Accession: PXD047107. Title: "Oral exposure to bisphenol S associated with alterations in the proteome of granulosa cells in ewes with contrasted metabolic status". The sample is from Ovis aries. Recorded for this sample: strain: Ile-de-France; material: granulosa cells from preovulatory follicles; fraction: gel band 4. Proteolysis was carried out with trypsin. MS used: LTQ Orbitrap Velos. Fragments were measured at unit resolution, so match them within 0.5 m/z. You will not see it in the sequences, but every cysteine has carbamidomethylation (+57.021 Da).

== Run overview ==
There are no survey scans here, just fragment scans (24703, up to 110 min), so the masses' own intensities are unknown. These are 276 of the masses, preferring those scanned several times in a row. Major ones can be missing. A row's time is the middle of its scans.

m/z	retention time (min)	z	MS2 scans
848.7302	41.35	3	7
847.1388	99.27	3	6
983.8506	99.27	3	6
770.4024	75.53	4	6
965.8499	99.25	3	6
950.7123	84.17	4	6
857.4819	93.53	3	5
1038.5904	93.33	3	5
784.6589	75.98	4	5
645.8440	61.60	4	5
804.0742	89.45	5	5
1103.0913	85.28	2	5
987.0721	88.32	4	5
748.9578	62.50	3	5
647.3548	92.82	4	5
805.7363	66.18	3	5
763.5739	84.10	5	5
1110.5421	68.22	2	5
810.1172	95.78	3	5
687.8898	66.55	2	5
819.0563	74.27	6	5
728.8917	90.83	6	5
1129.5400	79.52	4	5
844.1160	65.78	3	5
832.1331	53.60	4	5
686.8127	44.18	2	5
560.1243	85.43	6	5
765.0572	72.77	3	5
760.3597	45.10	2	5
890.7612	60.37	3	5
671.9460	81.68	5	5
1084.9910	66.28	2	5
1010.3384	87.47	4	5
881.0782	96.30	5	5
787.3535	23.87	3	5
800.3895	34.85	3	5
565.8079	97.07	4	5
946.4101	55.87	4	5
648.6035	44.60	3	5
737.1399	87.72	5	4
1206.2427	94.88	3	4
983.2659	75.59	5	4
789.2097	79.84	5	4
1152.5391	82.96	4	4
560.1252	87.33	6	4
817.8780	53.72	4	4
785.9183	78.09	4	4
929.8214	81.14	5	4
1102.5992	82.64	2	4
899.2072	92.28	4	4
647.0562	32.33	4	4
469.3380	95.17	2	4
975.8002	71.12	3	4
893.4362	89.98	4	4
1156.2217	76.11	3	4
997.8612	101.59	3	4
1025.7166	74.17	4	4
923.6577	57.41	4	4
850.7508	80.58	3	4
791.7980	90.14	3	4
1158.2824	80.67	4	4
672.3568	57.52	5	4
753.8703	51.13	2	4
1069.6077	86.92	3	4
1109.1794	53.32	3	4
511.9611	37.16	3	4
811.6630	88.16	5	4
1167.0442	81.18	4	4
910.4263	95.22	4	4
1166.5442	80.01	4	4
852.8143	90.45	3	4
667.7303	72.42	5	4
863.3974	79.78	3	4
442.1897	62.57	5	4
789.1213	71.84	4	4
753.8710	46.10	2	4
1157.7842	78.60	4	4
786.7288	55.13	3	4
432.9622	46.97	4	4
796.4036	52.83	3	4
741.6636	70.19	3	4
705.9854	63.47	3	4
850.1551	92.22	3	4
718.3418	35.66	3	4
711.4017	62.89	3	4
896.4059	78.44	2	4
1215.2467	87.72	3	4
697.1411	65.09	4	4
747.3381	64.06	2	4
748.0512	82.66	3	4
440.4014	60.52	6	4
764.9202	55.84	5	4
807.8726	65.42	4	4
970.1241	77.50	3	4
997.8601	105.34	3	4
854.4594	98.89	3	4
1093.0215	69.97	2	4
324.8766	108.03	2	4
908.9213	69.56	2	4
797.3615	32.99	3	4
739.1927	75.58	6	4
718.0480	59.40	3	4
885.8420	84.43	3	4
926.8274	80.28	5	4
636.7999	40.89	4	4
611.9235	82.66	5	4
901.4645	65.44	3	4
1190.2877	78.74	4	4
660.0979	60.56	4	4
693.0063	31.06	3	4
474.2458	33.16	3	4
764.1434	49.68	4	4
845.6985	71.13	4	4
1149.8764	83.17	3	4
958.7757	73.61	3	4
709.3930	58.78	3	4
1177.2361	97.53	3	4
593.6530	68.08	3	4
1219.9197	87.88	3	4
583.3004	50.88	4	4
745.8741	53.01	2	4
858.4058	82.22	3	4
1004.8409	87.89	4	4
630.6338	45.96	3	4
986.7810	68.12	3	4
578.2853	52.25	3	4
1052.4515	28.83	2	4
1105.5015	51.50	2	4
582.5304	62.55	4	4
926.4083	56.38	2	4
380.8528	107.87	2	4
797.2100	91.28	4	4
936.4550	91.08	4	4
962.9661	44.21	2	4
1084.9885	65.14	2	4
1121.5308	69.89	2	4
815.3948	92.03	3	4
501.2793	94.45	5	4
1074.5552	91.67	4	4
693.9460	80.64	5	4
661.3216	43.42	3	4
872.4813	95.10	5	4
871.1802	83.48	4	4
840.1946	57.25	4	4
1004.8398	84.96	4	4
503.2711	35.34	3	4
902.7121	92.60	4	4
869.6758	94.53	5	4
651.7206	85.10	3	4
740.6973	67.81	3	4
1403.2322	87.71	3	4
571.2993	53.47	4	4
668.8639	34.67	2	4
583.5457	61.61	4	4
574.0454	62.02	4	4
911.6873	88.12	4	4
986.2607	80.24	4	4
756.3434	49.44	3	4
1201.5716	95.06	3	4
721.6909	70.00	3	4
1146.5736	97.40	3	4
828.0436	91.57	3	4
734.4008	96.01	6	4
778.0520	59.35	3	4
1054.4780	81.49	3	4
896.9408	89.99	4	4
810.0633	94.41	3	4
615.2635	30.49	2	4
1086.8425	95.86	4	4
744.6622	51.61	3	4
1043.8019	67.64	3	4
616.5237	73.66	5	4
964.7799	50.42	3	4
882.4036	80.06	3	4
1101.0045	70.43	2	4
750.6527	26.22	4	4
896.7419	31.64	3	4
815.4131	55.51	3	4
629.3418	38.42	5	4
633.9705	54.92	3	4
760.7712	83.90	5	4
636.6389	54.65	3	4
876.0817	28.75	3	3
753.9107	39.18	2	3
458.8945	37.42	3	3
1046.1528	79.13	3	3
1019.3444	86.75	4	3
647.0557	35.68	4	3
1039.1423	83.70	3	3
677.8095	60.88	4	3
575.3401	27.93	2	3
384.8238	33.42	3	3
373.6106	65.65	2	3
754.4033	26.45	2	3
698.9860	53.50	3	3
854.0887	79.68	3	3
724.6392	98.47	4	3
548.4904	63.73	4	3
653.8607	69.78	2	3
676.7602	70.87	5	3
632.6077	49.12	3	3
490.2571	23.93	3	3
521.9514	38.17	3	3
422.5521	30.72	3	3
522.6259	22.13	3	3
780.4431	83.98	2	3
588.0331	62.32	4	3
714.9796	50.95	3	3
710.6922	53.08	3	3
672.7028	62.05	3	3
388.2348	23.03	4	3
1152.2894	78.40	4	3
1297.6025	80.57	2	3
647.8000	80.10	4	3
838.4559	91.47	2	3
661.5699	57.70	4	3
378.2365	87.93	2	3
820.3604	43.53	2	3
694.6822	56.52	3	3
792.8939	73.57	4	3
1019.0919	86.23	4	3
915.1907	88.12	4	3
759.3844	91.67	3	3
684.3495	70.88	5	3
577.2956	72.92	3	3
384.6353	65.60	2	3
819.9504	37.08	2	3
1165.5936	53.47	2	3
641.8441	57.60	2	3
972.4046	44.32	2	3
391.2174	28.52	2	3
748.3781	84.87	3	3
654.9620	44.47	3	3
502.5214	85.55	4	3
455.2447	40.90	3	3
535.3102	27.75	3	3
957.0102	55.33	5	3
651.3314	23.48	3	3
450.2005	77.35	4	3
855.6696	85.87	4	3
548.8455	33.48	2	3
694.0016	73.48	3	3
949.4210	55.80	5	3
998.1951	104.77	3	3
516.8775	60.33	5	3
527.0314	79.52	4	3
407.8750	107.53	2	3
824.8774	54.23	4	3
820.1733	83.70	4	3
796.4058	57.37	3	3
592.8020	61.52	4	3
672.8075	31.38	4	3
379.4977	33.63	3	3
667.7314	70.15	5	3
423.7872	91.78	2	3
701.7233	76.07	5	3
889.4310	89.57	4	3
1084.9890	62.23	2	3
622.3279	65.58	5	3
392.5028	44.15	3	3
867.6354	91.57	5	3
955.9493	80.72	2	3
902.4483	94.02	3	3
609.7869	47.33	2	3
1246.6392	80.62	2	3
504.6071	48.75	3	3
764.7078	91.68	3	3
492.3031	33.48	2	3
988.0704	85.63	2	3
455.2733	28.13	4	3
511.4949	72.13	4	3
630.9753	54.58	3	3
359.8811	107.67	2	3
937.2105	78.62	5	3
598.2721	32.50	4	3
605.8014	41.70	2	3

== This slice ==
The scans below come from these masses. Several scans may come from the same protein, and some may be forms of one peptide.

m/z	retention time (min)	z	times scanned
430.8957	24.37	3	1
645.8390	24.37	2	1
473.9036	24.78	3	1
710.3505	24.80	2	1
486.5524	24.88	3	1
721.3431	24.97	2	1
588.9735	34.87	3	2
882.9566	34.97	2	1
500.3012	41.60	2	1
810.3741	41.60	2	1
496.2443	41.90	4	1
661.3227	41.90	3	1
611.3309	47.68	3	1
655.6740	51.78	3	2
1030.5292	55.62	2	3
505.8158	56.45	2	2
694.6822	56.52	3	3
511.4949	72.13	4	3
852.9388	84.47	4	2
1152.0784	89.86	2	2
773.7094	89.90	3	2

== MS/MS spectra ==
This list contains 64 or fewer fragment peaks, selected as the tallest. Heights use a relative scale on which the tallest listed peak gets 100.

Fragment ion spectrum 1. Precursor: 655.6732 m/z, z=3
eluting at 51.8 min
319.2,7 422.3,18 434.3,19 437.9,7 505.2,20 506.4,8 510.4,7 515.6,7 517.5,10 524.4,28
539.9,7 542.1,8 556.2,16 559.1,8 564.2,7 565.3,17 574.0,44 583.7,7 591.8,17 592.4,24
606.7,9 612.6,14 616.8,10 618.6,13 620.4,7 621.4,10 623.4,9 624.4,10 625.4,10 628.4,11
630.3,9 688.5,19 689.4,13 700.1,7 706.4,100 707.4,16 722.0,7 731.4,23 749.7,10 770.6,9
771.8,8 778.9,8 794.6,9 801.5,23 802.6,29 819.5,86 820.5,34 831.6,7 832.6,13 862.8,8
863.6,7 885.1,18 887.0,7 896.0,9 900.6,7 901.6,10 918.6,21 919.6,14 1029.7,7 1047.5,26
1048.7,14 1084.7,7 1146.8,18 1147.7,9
Annotated peaks: 319.2 = y3+, 434.3 = y4+, 505.2 = y5+, 592.4 = y6+, 706.4 = y7+, 819.5 = y8+, 918.6 = y9+, 731.4 = b6+, 832.6 = b7+, 1047.5 = b9+, 1146.8 = b10+, 574.0 = b10++, 630.3 = b11++, 621.4 = b11-H2O++, 722.0 = b13-H2O++, 506.4 = y5+ M+1, 707.4 = y7+ M+1, 820.5 = y8+ M+1, 1048.7 = b9+ M+1, 1147.7 = b10+ M+1
First choice: FAHYVITSQVINSADTAK
Probability correct: 99%
From: Inter-alpha-trypsin inhibitor heavy chain 1 (ITIH1, A0AC11CK49)

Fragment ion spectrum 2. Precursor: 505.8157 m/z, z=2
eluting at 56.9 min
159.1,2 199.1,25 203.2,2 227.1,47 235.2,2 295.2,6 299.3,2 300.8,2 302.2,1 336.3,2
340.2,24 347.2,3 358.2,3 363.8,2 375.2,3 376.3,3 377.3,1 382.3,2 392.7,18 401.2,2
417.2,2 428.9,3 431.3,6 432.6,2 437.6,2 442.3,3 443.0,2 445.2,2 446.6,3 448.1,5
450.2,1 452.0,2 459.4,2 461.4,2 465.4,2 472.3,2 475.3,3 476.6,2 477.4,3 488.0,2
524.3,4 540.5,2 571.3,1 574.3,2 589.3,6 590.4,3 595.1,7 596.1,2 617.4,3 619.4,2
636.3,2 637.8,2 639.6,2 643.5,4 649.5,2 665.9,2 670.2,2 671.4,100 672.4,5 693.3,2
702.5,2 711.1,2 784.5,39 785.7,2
Annotated peaks: 671.4 = y6+, 784.5 = y7+, 392.7 = y7++, 227.1 = b2+, 340.2 = b3+, 589.3 = b6-H2O+, 199.1 = a2+, 590.4 = b6-H2O+ M+1, 672.4 = y6+ M+1, 785.7 = y7+ M+1
First choice: LIIGPLQEK
Probability correct: 70%
From: Centromere protein C (CENPC, P49453), if the peptide is right

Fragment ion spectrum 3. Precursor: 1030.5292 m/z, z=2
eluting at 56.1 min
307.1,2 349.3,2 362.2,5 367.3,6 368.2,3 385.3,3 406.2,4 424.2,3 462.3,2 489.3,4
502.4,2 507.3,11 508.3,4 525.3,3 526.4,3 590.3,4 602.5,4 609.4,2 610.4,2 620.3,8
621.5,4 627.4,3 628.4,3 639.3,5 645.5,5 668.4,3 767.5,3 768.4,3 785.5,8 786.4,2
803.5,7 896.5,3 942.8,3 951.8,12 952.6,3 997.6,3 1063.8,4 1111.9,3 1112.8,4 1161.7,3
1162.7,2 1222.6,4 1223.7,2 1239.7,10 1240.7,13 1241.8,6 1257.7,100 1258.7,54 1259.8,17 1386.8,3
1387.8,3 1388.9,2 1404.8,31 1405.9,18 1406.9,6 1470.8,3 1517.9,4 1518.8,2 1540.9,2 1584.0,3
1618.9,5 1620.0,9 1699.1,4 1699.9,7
Annotated peaks: 362.2 = y3+, 590.3 = y5+, 1257.7 = y11+, 1404.8 = y12+, 1517.9 = y13+, 1618.9 = y14+, 951.8 = y17++, 803.5 = b8+, 997.6 = b10+, 1470.8 = b14+, 1584.0 = b15+, 1239.7 = y11-H2O+, 1240.7 = y11-NH3+, 620.3 = y11-H2O++, 1386.8 = y12-H2O+, 1387.8 = y12-NH3+, 1699.9 = y15-H2O+, 424.2 = b5-H2O+, 525.3 = b6-H2O+, 785.5 = b8-H2O+, 1241.8 = y11-NH3+ M+1, 1258.7 = y11+ M+1, 1388.9 = y12-NH3+ M+1, 1405.9 = y12+ M+1, 1518.8 = y13+ M+1
First choice: SAPSVTLFPPSKEELDTNK
Probability correct: 99%
From: Ig-like domain-containing protein (JEQ12_007521, A0A836CU14)

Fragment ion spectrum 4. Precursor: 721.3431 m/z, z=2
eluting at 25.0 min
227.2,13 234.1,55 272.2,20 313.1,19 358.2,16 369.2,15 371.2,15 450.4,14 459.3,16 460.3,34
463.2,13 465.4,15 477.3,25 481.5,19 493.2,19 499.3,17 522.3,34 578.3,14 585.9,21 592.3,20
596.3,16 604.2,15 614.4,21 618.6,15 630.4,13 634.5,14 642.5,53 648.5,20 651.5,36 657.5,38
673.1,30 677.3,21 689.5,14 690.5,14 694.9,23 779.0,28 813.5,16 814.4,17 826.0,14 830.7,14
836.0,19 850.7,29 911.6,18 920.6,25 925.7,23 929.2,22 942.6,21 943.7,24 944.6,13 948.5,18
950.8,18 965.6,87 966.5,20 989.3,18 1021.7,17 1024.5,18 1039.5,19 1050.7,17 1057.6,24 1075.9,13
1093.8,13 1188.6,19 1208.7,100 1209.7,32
Annotated peaks: 234.1 = y2+, 477.3 = y4+, 592.3 = y5+, 920.6 = y8+, 1057.6 = y9+, 585.9 = y10++, 642.5 = y11++, 272.2 = b3+, 522.3 = b5+, 651.5 = b6+, 850.7 = b8+, 965.6 = b9+, 1208.7 = b11+, 459.3 = y4-H2O+, 948.5 = b9-NH3+, 966.5 = b9+ M+1, 1209.7 = b11+ M+1
First choice: SALLDEAKDQDSK and a sodium ion in place of a proton (+21.982 Da), position not fixed by the fragments
Probability correct: 90%
From: Glutaredoxin-related protein 5, mitochondrial (JEQ12_008030, A0A836CTG7)

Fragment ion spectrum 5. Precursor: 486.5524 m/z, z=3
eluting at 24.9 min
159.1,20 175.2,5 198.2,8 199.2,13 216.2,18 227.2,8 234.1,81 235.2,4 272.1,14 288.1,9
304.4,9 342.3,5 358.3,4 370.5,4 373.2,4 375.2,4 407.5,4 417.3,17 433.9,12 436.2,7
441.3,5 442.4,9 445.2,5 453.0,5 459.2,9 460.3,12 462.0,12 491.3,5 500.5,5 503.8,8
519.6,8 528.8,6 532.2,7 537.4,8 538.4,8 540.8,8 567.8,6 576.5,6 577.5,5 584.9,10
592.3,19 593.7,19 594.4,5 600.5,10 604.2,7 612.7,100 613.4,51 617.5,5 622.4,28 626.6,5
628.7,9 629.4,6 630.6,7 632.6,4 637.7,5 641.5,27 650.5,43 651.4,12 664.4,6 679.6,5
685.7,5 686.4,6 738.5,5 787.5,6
Compared with scan 4, this peptide measures about 15.96 Da heavier. Shared peaks include scan 4's b3+, y2+ and y5+. Moved by the same mass, divided by the ion's charge: scan 4's y10++ to 593.7, y11++ to 650.5.
Annotated peaks: 234.1 = y2+, 592.3 = y5+, 593.7 = y10++, 650.5 = y11++, 159.1 = b2+, 272.1 = b3+, 433.9 = b8++, 491.3 = b9++, 612.7 = b11++, 216.2 = y2-H2O+, 459.2 = y4-H2O+, 584.9 = y10-H2O++
First choice: SALLDEAKDQDSK with a calcium ion in place of two protons (+37.947 Da); the site is not settled
Probability correct: 90%
From: Glutaredoxin-related protein 5, mitochondrial (JEQ12_008030, A0A836CTG7)

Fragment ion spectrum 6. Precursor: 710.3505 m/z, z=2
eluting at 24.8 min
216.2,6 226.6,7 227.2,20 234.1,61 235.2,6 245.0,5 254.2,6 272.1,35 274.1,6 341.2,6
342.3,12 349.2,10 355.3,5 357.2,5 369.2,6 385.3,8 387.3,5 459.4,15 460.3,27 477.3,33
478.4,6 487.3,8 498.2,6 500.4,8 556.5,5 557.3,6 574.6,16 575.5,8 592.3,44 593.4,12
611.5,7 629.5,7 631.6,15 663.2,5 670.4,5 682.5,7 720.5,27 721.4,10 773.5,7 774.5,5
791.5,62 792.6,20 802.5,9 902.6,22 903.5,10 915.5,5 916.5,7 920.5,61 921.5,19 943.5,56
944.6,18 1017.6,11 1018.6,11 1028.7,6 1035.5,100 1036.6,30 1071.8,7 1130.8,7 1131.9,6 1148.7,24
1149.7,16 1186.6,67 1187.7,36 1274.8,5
Against scan 4, this peptide measures about 21.99 Da lighter. The peaks in common include that scan's b3+, y2+, y4+, y5+ and y8+. Shifted by that mass: that scan's b5+ to 500.4, b6+ to 629.5, b9+ to 943.5, b11+ to 1186.6, y9+ to 1035.5.
Annotated peaks: 234.1 = y2+, 349.2 = y3+, 477.3 = y4+, 592.3 = y5+, 720.5 = y6+, 791.5 = y7+, 920.5 = y8+, 1035.5 = y9+, 1148.7 = y10+, 631.6 = y11++, 272.1 = b3+, 385.3 = b4+, 500.4 = b5+, 629.5 = b6+, 943.5 = b9+, 1186.6 = b11+, 216.2 = y2-H2O+, 459.4 = y4-H2O+, 460.3 = y4-NH3+, 773.5 = y7-H2O+, 387.3 = y7-H2O++, 902.6 = y8-H2O+, 1017.6 = y9-H2O+, 254.2 = b3-H2O+, 611.5 = b6-H2O+, 682.5 = b7-H2O+, 915.5 = a9+, 478.4 = y4+ M+1, 593.4 = y5+ M+1, 721.4 = y6+ M+1, 792.6 = y7+ M+1, 903.5 = y8-H2O+ M+1, 921.5 = y8+ M+1, 944.6 = b9+ M+1, 1036.6 = y9+ M+1, 1149.7 = y10+ M+1, 1187.7 = b11+ M+1
First choice: SALLDEAKDQDSK
Probability correct: 99%
From: Glutaredoxin-related protein 5, mitochondrial (JEQ12_008030, A0A836CTG7)

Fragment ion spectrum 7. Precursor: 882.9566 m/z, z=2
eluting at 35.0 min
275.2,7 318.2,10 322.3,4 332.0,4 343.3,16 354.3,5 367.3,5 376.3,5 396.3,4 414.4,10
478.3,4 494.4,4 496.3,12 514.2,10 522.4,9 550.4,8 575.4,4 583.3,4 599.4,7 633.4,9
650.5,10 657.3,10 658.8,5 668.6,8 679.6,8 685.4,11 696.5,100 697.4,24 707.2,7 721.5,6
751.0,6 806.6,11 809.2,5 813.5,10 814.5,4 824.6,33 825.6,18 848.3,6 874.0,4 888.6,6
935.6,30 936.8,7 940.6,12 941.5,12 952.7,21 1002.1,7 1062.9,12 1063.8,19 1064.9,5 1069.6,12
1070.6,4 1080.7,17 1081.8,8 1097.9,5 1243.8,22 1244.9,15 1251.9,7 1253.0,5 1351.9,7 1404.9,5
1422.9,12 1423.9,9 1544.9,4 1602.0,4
Annotated peaks: 343.3 = y3+, 414.4 = y4+, 599.4 = y6+, 696.5 = y7+, 824.6 = y8+, 952.7 = y9+, 1080.7 = y10+, 1243.8 = y11+, 751.0 = y13++, 1602.0 = y14+, 522.4 = b4+, 685.4 = b5+, 813.5 = b6+, 941.5 = b7+, 1069.6 = b8+, 1351.9 = b11+, 1422.9 = b12+, 396.3 = y4-H2O+, 679.6 = y7-NH3+, 806.6 = y8-H2O+, 935.6 = y9-NH3+, 1063.8 = y10-NH3+, 318.2 = b3-H2O+, 1404.9 = b12-H2O+, 494.4 = a4+, 657.3 = a5+, 874.0 = prec-H2O++, 697.4 = y7+ M+1, 814.5 = b6+ M+1, 825.6 = y8+ M+1, 936.8 = y9-NH3+ M+1, 1064.9 = y10-NH3+ M+1, 1070.6 = b8+ M+1, 1081.8 = y10+ M+1, 1244.9 = y11+ M+1, 1423.9 = b12+ M+1
First choice: YTAWYQQKPGQAPVK
Probability correct: 99%
From: Ig-like domain-containing protein (JEQ12_007521, A0A836CU14)

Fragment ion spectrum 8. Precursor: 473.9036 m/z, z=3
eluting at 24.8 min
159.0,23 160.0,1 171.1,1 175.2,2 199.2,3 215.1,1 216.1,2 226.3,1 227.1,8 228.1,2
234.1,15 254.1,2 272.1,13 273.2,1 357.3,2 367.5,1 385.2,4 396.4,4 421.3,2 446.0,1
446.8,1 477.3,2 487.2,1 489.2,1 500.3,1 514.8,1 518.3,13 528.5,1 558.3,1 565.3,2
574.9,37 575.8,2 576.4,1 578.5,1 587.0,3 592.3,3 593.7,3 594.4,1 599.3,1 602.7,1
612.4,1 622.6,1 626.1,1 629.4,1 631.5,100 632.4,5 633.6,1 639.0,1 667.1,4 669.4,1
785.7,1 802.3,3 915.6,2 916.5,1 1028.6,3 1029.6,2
The same neutral mass as scan 6, at another charge and at about the same time. Recurring here: that scan's b3+, b4+, y2+, y5+ and y11++.
Annotated peaks: 234.1 = y2+, 592.3 = y5+, 396.4 = y7++, 518.3 = y9++, 574.9 = y10++, 631.5 = y11++, 421.3 = y11+++, 667.1 = y12++, 159.0 = b2+, 272.1 = b3+, 385.2 = b4+, 593.7 = b11++, 216.1 = y2-H2O+, 254.1 = b3-H2O+
First choice: SALLDEAKDQDSK
Probability correct: 99%
From: Glutaredoxin-related protein 5, mitochondrial (JEQ12_008030, A0A836CTG7)

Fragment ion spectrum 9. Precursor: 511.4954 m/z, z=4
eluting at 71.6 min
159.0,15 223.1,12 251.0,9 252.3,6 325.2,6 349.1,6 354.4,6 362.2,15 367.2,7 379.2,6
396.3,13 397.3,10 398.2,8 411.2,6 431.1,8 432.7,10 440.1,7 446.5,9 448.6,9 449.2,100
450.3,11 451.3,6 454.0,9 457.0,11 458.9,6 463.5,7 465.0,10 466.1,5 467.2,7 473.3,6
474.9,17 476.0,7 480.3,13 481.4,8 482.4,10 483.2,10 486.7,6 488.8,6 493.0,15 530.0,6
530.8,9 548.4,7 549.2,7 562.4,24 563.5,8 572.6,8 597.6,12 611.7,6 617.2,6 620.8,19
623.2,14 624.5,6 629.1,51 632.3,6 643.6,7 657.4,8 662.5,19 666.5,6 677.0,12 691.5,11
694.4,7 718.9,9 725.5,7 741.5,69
Annotated peaks: 362.2 = y3+, 449.2 = y4+, 562.4 = y5+, 691.5 = y6+, 480.3 = y8++, 572.6 = y10++, 620.8 = y11++, 694.4 = y12++, 159.0 = b2+, 677.0 = b13++, 741.5 = b14++, 325.2 = b4-H2O+, 450.3 = y4+ M+1, 563.5 = y5+ M+1
First choice: SAPSVTLFPPSTEELSTNK and a calcium ion in place of two protons (+37.947 Da), position not fixed by the fragments
Probability correct: 90%
From: a variant or close relative of Ig-like domain-containing protein (JEQ12_007521, A0A836CU14)

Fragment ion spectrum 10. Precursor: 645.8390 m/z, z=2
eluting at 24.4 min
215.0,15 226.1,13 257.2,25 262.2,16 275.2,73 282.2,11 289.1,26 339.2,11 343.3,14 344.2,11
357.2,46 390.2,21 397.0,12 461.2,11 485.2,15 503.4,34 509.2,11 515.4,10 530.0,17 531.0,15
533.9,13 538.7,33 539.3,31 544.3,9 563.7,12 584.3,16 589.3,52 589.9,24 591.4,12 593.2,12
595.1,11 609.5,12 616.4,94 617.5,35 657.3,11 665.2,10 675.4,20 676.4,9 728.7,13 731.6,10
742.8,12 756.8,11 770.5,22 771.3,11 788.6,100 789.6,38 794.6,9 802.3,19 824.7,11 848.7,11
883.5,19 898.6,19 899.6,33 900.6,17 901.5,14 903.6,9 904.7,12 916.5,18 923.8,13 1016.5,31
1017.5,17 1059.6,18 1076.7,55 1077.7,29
Annotated peaks: 275.2 = y2+, 390.2 = y3+, 616.4 = y5+, 731.6 = y6+, 788.6 = y7+, 916.5 = y8+, 1076.7 = y9+, 538.7 = y9++, 589.3 = y10++, 215.0 = b2+, 675.4 = b6+, 1016.5 = b9+, 257.2 = y2-H2O+, 898.6 = y8-H2O+, 1059.6 = y9-NH3+, 357.2 = b3-H2O+, 657.3 = b6-H2O+, 883.5 = b8-H2O+, 503.4 = y4+ or b4+, 770.5 = b7-H2O+ or y7-H2O+, 617.5 = y5+ M+1, 676.4 = b6+ M+1, 789.6 = y7+ M+1, 1017.5 = b9+ M+1, 1077.7 = y9+ M+1
First choice: ITCQGDLLDKK
Probability correct: 99%
From: Ig-like domain-containing protein (JEQ12_007521, A0A836CU14)

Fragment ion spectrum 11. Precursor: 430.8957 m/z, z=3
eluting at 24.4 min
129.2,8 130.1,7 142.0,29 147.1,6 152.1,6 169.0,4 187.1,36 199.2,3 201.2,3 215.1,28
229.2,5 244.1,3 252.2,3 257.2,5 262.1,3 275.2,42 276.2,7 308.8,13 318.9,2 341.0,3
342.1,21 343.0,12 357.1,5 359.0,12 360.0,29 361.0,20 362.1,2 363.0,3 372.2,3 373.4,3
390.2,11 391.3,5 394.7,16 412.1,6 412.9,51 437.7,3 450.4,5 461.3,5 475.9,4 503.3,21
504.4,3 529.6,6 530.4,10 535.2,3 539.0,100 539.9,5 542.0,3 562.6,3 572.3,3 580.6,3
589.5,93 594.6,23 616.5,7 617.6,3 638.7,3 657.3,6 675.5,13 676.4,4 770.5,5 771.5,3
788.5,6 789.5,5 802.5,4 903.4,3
Same neutral mass as scan 10, in a different charge state and at about the same time. Recurring here: scan 10's b2+, b6+, y2+, y3+, y5+, y9++ and y10++.
Annotated peaks: 147.1 = y1+, 275.2 = y2+, 390.2 = y3+, 616.5 = y5+, 308.8 = y5++, 539.0 = y9++, 589.5 = y10++, 215.1 = b2+, 675.5 = b6+, 129.2 = y1-H2O+, 257.2 = y2-H2O+, 372.2 = y3-H2O+, 187.1 = a2+, 394.7 = y7++ or b7++, 503.3 = y4+ or b4+, 617.6 = y5+ M+1, 676.4 = b6+ M+1
First choice: ITCQGDLLDKK
Probability correct: 99%
From: Ig-like domain-containing protein (JEQ12_007521, A0A836CU14)

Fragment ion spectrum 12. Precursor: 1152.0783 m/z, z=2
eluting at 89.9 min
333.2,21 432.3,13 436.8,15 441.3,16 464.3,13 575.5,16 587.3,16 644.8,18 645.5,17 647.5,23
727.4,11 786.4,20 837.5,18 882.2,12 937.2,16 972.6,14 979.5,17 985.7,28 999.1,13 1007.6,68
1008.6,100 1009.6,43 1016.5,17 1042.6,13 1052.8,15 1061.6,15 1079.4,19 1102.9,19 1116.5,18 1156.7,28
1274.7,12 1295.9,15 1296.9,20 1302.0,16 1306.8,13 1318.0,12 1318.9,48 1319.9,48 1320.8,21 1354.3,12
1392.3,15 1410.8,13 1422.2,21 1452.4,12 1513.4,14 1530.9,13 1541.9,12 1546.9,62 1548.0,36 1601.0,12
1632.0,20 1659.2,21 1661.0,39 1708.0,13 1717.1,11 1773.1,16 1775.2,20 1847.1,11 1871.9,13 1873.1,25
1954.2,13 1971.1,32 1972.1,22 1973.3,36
Annotated peaks: 333.2 = y2+, 432.3 = y3+, 645.5 = y5+, 985.7 = y9+, 1295.9 = y11+, 1546.9 = y13+, 1008.6 = b9+, 1318.9 = b11+, 1871.9 = b17+, 1971.1 = b18+, 1007.6 = y17-H2O++, 1541.9 = b14-H2O+, 1954.2 = b18-NH3+, 1773.1 = y15+ or b16+, 1009.6 = b9+ M+1, 1319.9 = b11+ M+1, 1548.0 = y13+ M+1, 1972.1 = b18+ M+1
First choice: ATVVCLINDFYPGSVNVVWK and a sodium ion in place of a proton (+21.982 Da), position not fixed by the fragments
Probability correct: 90%
From: a variant or close relative of Ig-like domain-containing protein (JEQ12_007521, A0A836CU14)

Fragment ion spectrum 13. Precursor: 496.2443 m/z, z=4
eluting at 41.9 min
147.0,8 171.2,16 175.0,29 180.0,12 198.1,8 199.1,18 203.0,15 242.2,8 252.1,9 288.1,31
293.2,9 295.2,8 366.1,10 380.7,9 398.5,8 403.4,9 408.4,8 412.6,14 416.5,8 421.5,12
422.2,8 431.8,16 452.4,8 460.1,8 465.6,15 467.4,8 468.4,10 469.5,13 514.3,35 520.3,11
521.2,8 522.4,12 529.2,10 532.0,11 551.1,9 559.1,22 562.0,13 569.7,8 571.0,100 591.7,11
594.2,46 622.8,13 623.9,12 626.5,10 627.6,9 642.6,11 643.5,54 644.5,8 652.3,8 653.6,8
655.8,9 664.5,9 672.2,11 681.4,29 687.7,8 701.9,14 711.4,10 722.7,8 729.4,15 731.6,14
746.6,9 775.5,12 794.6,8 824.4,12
Annotated peaks: 147.0 = y1+, 522.4 = y6+, 514.3 = y10++, 571.0 = y11++, 203.0 = b2+, 293.2 = b5++, 672.2 = b6+, 729.4 = b7+, 687.7 = b12++, 711.4 = b7-H2O+, 824.4 = b8-H2O+, 175.0 = a2+
First choice: DSERPSGILDRFSGSSSGK
Probability correct: 99%
From: Ig-like domain-containing protein (JEQ12_007521, A0A836CU14)

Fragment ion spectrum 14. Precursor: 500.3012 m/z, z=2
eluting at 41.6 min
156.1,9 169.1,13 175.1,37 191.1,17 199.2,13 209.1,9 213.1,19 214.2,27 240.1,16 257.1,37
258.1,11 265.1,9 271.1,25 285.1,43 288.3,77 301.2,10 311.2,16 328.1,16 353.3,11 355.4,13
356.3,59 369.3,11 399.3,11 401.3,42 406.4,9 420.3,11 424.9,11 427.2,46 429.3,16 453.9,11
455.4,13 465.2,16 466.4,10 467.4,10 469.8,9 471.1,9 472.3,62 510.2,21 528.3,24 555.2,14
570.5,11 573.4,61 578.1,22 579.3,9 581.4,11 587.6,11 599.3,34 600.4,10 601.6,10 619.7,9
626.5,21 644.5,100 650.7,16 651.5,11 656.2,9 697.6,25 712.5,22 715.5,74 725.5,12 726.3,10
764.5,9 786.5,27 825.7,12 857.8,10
Annotated peaks: 175.1 = y1+, 288.3 = y2+, 401.3 = y3+, 472.3 = y4+, 573.4 = y5+, 644.5 = y6+, 715.5 = y7+, 786.5 = y8+, 429.3 = y9++, 214.2 = b3+, 285.1 = b4+, 356.3 = b5+, 427.2 = b6+, 528.3 = b7+, 599.3 = b8+, 712.5 = b9+, 581.4 = b8-H2O+, 600.4 = b8+ M+1
First choice: AAAAAATALLR
Probability correct: 99%
From: Glutaredoxin-related protein 5, mitochondrial (JEQ12_008030, A0A836CTG7)

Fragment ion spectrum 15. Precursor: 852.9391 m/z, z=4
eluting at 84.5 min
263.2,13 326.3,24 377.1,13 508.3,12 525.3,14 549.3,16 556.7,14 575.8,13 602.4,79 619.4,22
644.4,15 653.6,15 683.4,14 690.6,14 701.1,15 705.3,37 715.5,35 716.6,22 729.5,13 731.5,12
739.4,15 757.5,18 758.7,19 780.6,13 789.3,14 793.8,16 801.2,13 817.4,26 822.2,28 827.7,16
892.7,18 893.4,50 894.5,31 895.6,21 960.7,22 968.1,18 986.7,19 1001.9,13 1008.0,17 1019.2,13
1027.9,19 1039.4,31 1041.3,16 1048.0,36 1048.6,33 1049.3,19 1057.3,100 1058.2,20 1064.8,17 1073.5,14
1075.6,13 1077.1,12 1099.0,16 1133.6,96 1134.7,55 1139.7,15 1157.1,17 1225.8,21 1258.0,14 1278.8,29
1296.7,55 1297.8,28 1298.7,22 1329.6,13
Annotated peaks: 602.4 = y5+, 715.5 = y6+, 960.7 = y9+, 1075.6 = y10+, 780.6 = y14++, 1057.3 = y20++, 705.3 = y20+++, 644.4 = b6+, 757.5 = b7+, 986.7 = b9+, 1133.6 = b10+, 1296.7 = b11+, 739.4 = b7-H2O+, 729.5 = a7+, 1134.7 = b10+ M+1, 1297.8 = b11+ M+1
First choice: ATVVCLINDFYPGSVNVVWKADGSTINQNVK
Probability correct: 90%
From: a variant or close relative of Ig-like domain-containing protein (JEQ12_007521, A0A836CU14)

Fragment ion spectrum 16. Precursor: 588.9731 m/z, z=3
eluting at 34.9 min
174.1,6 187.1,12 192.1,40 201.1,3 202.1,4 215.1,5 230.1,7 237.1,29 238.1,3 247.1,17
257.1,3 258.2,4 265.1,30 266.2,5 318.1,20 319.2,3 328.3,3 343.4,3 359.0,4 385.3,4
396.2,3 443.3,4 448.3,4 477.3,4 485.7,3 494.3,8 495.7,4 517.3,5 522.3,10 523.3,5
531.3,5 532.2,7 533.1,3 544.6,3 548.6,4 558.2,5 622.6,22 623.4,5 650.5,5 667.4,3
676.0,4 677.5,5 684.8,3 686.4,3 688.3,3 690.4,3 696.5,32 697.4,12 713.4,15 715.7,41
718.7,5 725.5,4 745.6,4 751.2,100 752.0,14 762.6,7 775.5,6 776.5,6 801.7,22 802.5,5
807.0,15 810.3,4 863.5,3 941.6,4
Same neutral mass as scan 7, at another charge and at about the same time. Recurring here: scan 7's b4+, b7+, y7+ and y13++.
Annotated peaks: 696.5 = y7+, 622.6 = y11++, 715.7 = y12++, 751.2 = y13++, 801.7 = y14++, 265.1 = b2+, 522.3 = b4+, 941.6 = b7+, 247.1 = b2-H2O+, 318.1 = b3-H2O+, 237.1 = a2+, 494.3 = a4+, 697.4 = y7+ M+1
First choice: YTAWYQQKPGQAPVK
Probability correct: 99%
From: Ig-like domain-containing protein (JEQ12_007521, A0A836CU14)

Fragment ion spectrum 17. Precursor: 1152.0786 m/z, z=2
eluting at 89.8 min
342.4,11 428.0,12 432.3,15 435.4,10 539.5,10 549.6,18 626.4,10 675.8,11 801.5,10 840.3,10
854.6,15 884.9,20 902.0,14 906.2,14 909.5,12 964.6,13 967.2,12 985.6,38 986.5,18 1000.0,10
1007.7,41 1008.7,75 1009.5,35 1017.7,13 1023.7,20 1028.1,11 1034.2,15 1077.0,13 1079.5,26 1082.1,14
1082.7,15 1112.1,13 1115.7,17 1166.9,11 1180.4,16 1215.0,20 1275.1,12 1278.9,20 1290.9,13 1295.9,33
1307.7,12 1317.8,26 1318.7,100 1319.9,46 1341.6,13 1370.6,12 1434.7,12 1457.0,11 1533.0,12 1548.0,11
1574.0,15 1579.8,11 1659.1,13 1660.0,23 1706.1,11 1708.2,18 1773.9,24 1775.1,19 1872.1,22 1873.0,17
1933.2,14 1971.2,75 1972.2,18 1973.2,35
Annotated peaks: 432.3 = y3+, 985.6 = y9+, 1295.9 = y11+, 1660.0 = y14+, 967.2 = y16++, 1008.7 = b9+, 1318.7 = b11+, 1659.1 = b15+, 1872.1 = b17+, 1971.2 = b18+, 1278.9 = y11-NH3+, 1007.7 = y17-H2O++, 854.6 = b8-NH3+, 986.5 = y9+ M+1, 1009.5 = b9+ M+1, 1319.9 = b11+ M+1, 1873.0 = b17+ M+1, 1972.2 = b18+ M+1
First choice: ATVVCLINDFYPGSVNVVWK with a sodium ion in place of a proton (+21.982 Da) (unlocalised)
Probability correct: 40%
From: a variant or close relative of Ig-like domain-containing protein (JEQ12_007521, A0A836CU14), if the peptide is right

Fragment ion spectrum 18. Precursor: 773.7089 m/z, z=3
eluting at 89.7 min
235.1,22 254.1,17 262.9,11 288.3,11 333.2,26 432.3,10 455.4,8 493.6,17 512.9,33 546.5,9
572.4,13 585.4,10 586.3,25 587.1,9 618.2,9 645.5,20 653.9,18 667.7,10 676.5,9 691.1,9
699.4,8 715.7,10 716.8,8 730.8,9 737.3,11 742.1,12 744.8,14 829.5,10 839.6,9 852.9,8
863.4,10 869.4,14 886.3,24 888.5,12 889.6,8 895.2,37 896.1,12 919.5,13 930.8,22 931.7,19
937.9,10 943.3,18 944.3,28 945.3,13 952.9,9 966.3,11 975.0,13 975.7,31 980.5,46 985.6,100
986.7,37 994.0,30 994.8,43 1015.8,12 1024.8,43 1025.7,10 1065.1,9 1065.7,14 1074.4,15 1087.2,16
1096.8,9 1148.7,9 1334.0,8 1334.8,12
Annotated peaks: no ion series assigned
First choice: none found

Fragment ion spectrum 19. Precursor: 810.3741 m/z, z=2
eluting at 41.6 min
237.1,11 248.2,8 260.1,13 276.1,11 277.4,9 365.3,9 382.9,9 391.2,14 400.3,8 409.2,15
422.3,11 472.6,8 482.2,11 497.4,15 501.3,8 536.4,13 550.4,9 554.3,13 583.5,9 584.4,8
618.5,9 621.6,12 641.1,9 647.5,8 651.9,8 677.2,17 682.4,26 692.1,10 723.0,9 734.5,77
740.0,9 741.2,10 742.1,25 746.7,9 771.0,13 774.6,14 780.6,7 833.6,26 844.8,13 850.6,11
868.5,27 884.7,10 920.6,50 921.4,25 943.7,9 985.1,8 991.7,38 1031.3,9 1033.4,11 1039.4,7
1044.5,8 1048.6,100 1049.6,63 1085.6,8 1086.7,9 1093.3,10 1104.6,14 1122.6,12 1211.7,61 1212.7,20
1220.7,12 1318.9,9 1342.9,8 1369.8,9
Annotated peaks: 647.5 = y5+, 734.5 = y6+, 833.6 = y7+, 920.6 = y8+, 991.7 = y9+, 1048.6 = y10+, 1211.7 = y11+, 1369.8 = y13+, 409.2 = b4+, 501.3 = y4-NH3+, 391.2 = b4-H2O+, 554.3 = b5-H2O+, 682.4 = b7-H2O+, 868.5 = b9-H2O+, 921.4 = y8+ M+1, 1049.6 = y10+ M+1, 1212.7 = y11+ M+1
First choice: YSGTYGASVSEEELK
Probability correct: 99%
From: Coiled-coil-helix-coiled-coil-helix domain containing 3 (CHCHD3, A0AC11ALU9)

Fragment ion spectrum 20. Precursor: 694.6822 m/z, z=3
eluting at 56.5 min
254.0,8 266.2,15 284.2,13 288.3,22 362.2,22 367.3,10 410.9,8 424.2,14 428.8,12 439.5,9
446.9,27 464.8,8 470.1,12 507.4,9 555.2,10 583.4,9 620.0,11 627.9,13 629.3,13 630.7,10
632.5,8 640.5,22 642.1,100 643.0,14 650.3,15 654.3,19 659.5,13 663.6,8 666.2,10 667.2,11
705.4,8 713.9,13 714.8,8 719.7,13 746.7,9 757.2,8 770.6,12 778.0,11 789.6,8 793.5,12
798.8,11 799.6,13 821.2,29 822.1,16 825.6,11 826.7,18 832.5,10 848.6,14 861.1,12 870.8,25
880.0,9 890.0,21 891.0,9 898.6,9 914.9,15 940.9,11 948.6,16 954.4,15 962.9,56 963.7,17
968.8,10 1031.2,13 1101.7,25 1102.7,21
Annotated peaks: no ion series assigned
First choice: no peptide assigned

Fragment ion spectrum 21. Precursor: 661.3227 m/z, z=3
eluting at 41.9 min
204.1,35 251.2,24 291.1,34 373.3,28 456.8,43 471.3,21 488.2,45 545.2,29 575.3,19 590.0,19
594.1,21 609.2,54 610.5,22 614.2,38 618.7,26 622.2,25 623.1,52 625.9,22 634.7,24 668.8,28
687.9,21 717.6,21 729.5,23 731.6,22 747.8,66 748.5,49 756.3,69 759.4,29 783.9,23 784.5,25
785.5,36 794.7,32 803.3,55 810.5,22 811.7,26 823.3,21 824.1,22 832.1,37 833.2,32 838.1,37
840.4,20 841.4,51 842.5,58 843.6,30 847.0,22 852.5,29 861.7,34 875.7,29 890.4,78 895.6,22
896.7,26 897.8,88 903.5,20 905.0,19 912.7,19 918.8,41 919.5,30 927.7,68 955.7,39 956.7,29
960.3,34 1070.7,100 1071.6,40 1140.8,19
Annotated peaks: 204.1 = y2+, 291.1 = y3+, 609.2 = y7+, 756.3 = y8+, 456.8 = y9++, 747.8 = y15++, 623.1 = y18+++, 488.2 = b4+, 842.5 = b8+, 1070.7 = b10+, 614.2 = b11++, 759.4 = b14++, 803.3 = b15++, 918.8 = b18++, 471.3 = b4-NH3+, 890.4 = y17++ or b17++, 843.6 = b8+ M+1, 1071.6 = b10+ M+1
First choice: DSERPSGILDRFSGSSSGK
Probability correct: 99%
From: Ig-like domain-containing protein (JEQ12_007521, A0A836CU14)

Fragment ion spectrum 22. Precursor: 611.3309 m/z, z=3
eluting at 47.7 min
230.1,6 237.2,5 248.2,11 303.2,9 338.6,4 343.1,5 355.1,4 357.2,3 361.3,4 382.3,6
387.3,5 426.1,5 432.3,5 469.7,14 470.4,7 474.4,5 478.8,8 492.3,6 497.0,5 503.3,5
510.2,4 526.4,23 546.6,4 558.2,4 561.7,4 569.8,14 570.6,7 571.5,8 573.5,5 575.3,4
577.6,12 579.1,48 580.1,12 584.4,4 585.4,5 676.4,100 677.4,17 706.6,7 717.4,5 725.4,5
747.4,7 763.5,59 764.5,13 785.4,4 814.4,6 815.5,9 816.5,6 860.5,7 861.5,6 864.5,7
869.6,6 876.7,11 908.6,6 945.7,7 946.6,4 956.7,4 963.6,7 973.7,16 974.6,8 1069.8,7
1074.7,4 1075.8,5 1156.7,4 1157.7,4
Annotated peaks: 303.2 = y2+, 432.3 = y3+, 676.4 = y5+, 763.5 = y6+, 382.3 = y6++, 876.7 = y7+, 963.6 = y8+, 492.3 = b4+, 706.6 = b6+, 869.6 = b7+, 956.7 = b8+, 478.8 = b8++, 1069.8 = b9+, 1156.7 = b10+, 579.1 = b10++, 474.4 = b4-H2O+, 469.7 = b8-H2O++, 569.8 = b10-H2O++, 577.6 = a5+, 526.4 = b9-H2O++ or y13+++, 677.4 = y5+ M+1, 764.5 = y6+ M+1
First choice: VRHVITYSLSPFEQR
Probability correct: 99%
From: Uncharacterized protein (LOC101121420, A0AC11C9E1)

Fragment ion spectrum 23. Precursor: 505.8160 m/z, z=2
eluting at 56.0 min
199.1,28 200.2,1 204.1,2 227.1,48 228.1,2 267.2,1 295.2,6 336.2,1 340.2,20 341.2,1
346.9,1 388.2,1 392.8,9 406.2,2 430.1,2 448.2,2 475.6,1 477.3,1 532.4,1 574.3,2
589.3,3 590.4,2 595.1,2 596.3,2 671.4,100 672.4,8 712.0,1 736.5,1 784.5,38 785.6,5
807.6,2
Annotated peaks: 671.4 = y6+, 784.5 = y7+, 392.8 = y7++, 227.1 = b2+, 340.2 = b3+, 589.3 = b6-H2O+, 199.1 = a2+, 672.4 = y6+ M+1, 785.6 = y7+ M+1
First choice: LIIGPLQEK
Probability correct: 90%
From: Centromere protein C (CENPC, P49453)

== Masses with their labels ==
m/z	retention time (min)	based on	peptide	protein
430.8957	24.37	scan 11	ITCQGDLLDKK	Ig-like domain-containing protein (A0A836CU14)
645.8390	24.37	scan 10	ITCQGDLLDKK	Ig-like domain-containing protein (A0A836CU14)
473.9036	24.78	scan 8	SALLDEAKDQDSK	Glutaredoxin-related protein 5, mitochondrial (A0A836CTG7)
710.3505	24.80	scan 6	SALLDEAKDQDSK	Glutaredoxin-related protein 5, mitochondrial (A0A836CTG7)
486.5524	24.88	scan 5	SALLDEAKDQDSK with a calcium ion in place of two protons (+37.947 Da) (unlocalised)	Glutaredoxin-related protein 5, mitochondrial (A0A836CTG7)
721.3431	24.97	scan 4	SALLDEAKDQDSK with a sodium ion in place of a proton (+21.982 Da) (unlocalised)	Glutaredoxin-related protein 5, mitochondrial (A0A836CTG7)
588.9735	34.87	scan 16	YTAWYQQKPGQAPVK	Ig-like domain-containing protein (A0A836CU14)
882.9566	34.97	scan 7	YTAWYQQKPGQAPVK	Ig-like domain-containing protein (A0A836CU14)
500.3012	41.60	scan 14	AAAAAATALLR	Glutaredoxin-related protein 5, mitochondrial (A0A836CTG7)
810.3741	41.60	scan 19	YSGTYGASVSEEELK	CHCHD3
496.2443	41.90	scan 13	DSERPSGILDRFSGSSSGK	Ig-like domain-containing protein (A0A836CU14)
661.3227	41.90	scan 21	DSERPSGILDRFSGSSSGK	Ig-like domain-containing protein (A0A836CU14)
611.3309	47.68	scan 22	VRHVITYSLSPFEQR	Uncharacterized protein (A0AC11C9E1)
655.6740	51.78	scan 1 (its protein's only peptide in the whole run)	FAHYVITSQVINSADTAK	ITIH1 (rests on one peptide)
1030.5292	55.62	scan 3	SAPSVTLFPPSKEELDTNK	Ig-like domain-containing protein (A0A836CU14)
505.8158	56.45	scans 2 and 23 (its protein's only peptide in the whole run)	LIIGPLQEK	CENPC (rests on one peptide)
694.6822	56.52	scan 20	not assigned	-
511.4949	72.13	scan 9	SAPSVTLFPPSTEELSTNK + a calcium ion in place of two protons (+37.947 Da) (site open)	a variant or close relative of Ig-like domain-containing protein (A0A836CU14)
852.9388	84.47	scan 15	ATVVCLINDFYPGSVNVVWKADGSTINQNVK	a variant or close relative of Ig-like domain-containing protein (A0A836CU14)
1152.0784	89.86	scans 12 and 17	ATVVCLINDFYPGSVNVVWK with a sodium ion in place of a proton (+21.982 Da); the site is not settled	a variant or close relative of Ig-like domain-containing protein (A0A836CU14)
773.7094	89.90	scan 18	not assigned	-

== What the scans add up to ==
- Scans 3, 7, 9, 10, 11, 12, 13, 15, 16 and 21: 7 peptides of Ig-like domain-containing protein (JEQ12_007521, A0A836CU14) or of its close relatives. Scan 17 may belong here too.
- Scans 4, 5, 6, 8 and 14: 2 peptides of Glutaredoxin-related protein 5, mitochondrial (JEQ12_008030, A0A836CTG7). These scans cover residues 8-18 and 146-158 of its 183 residues.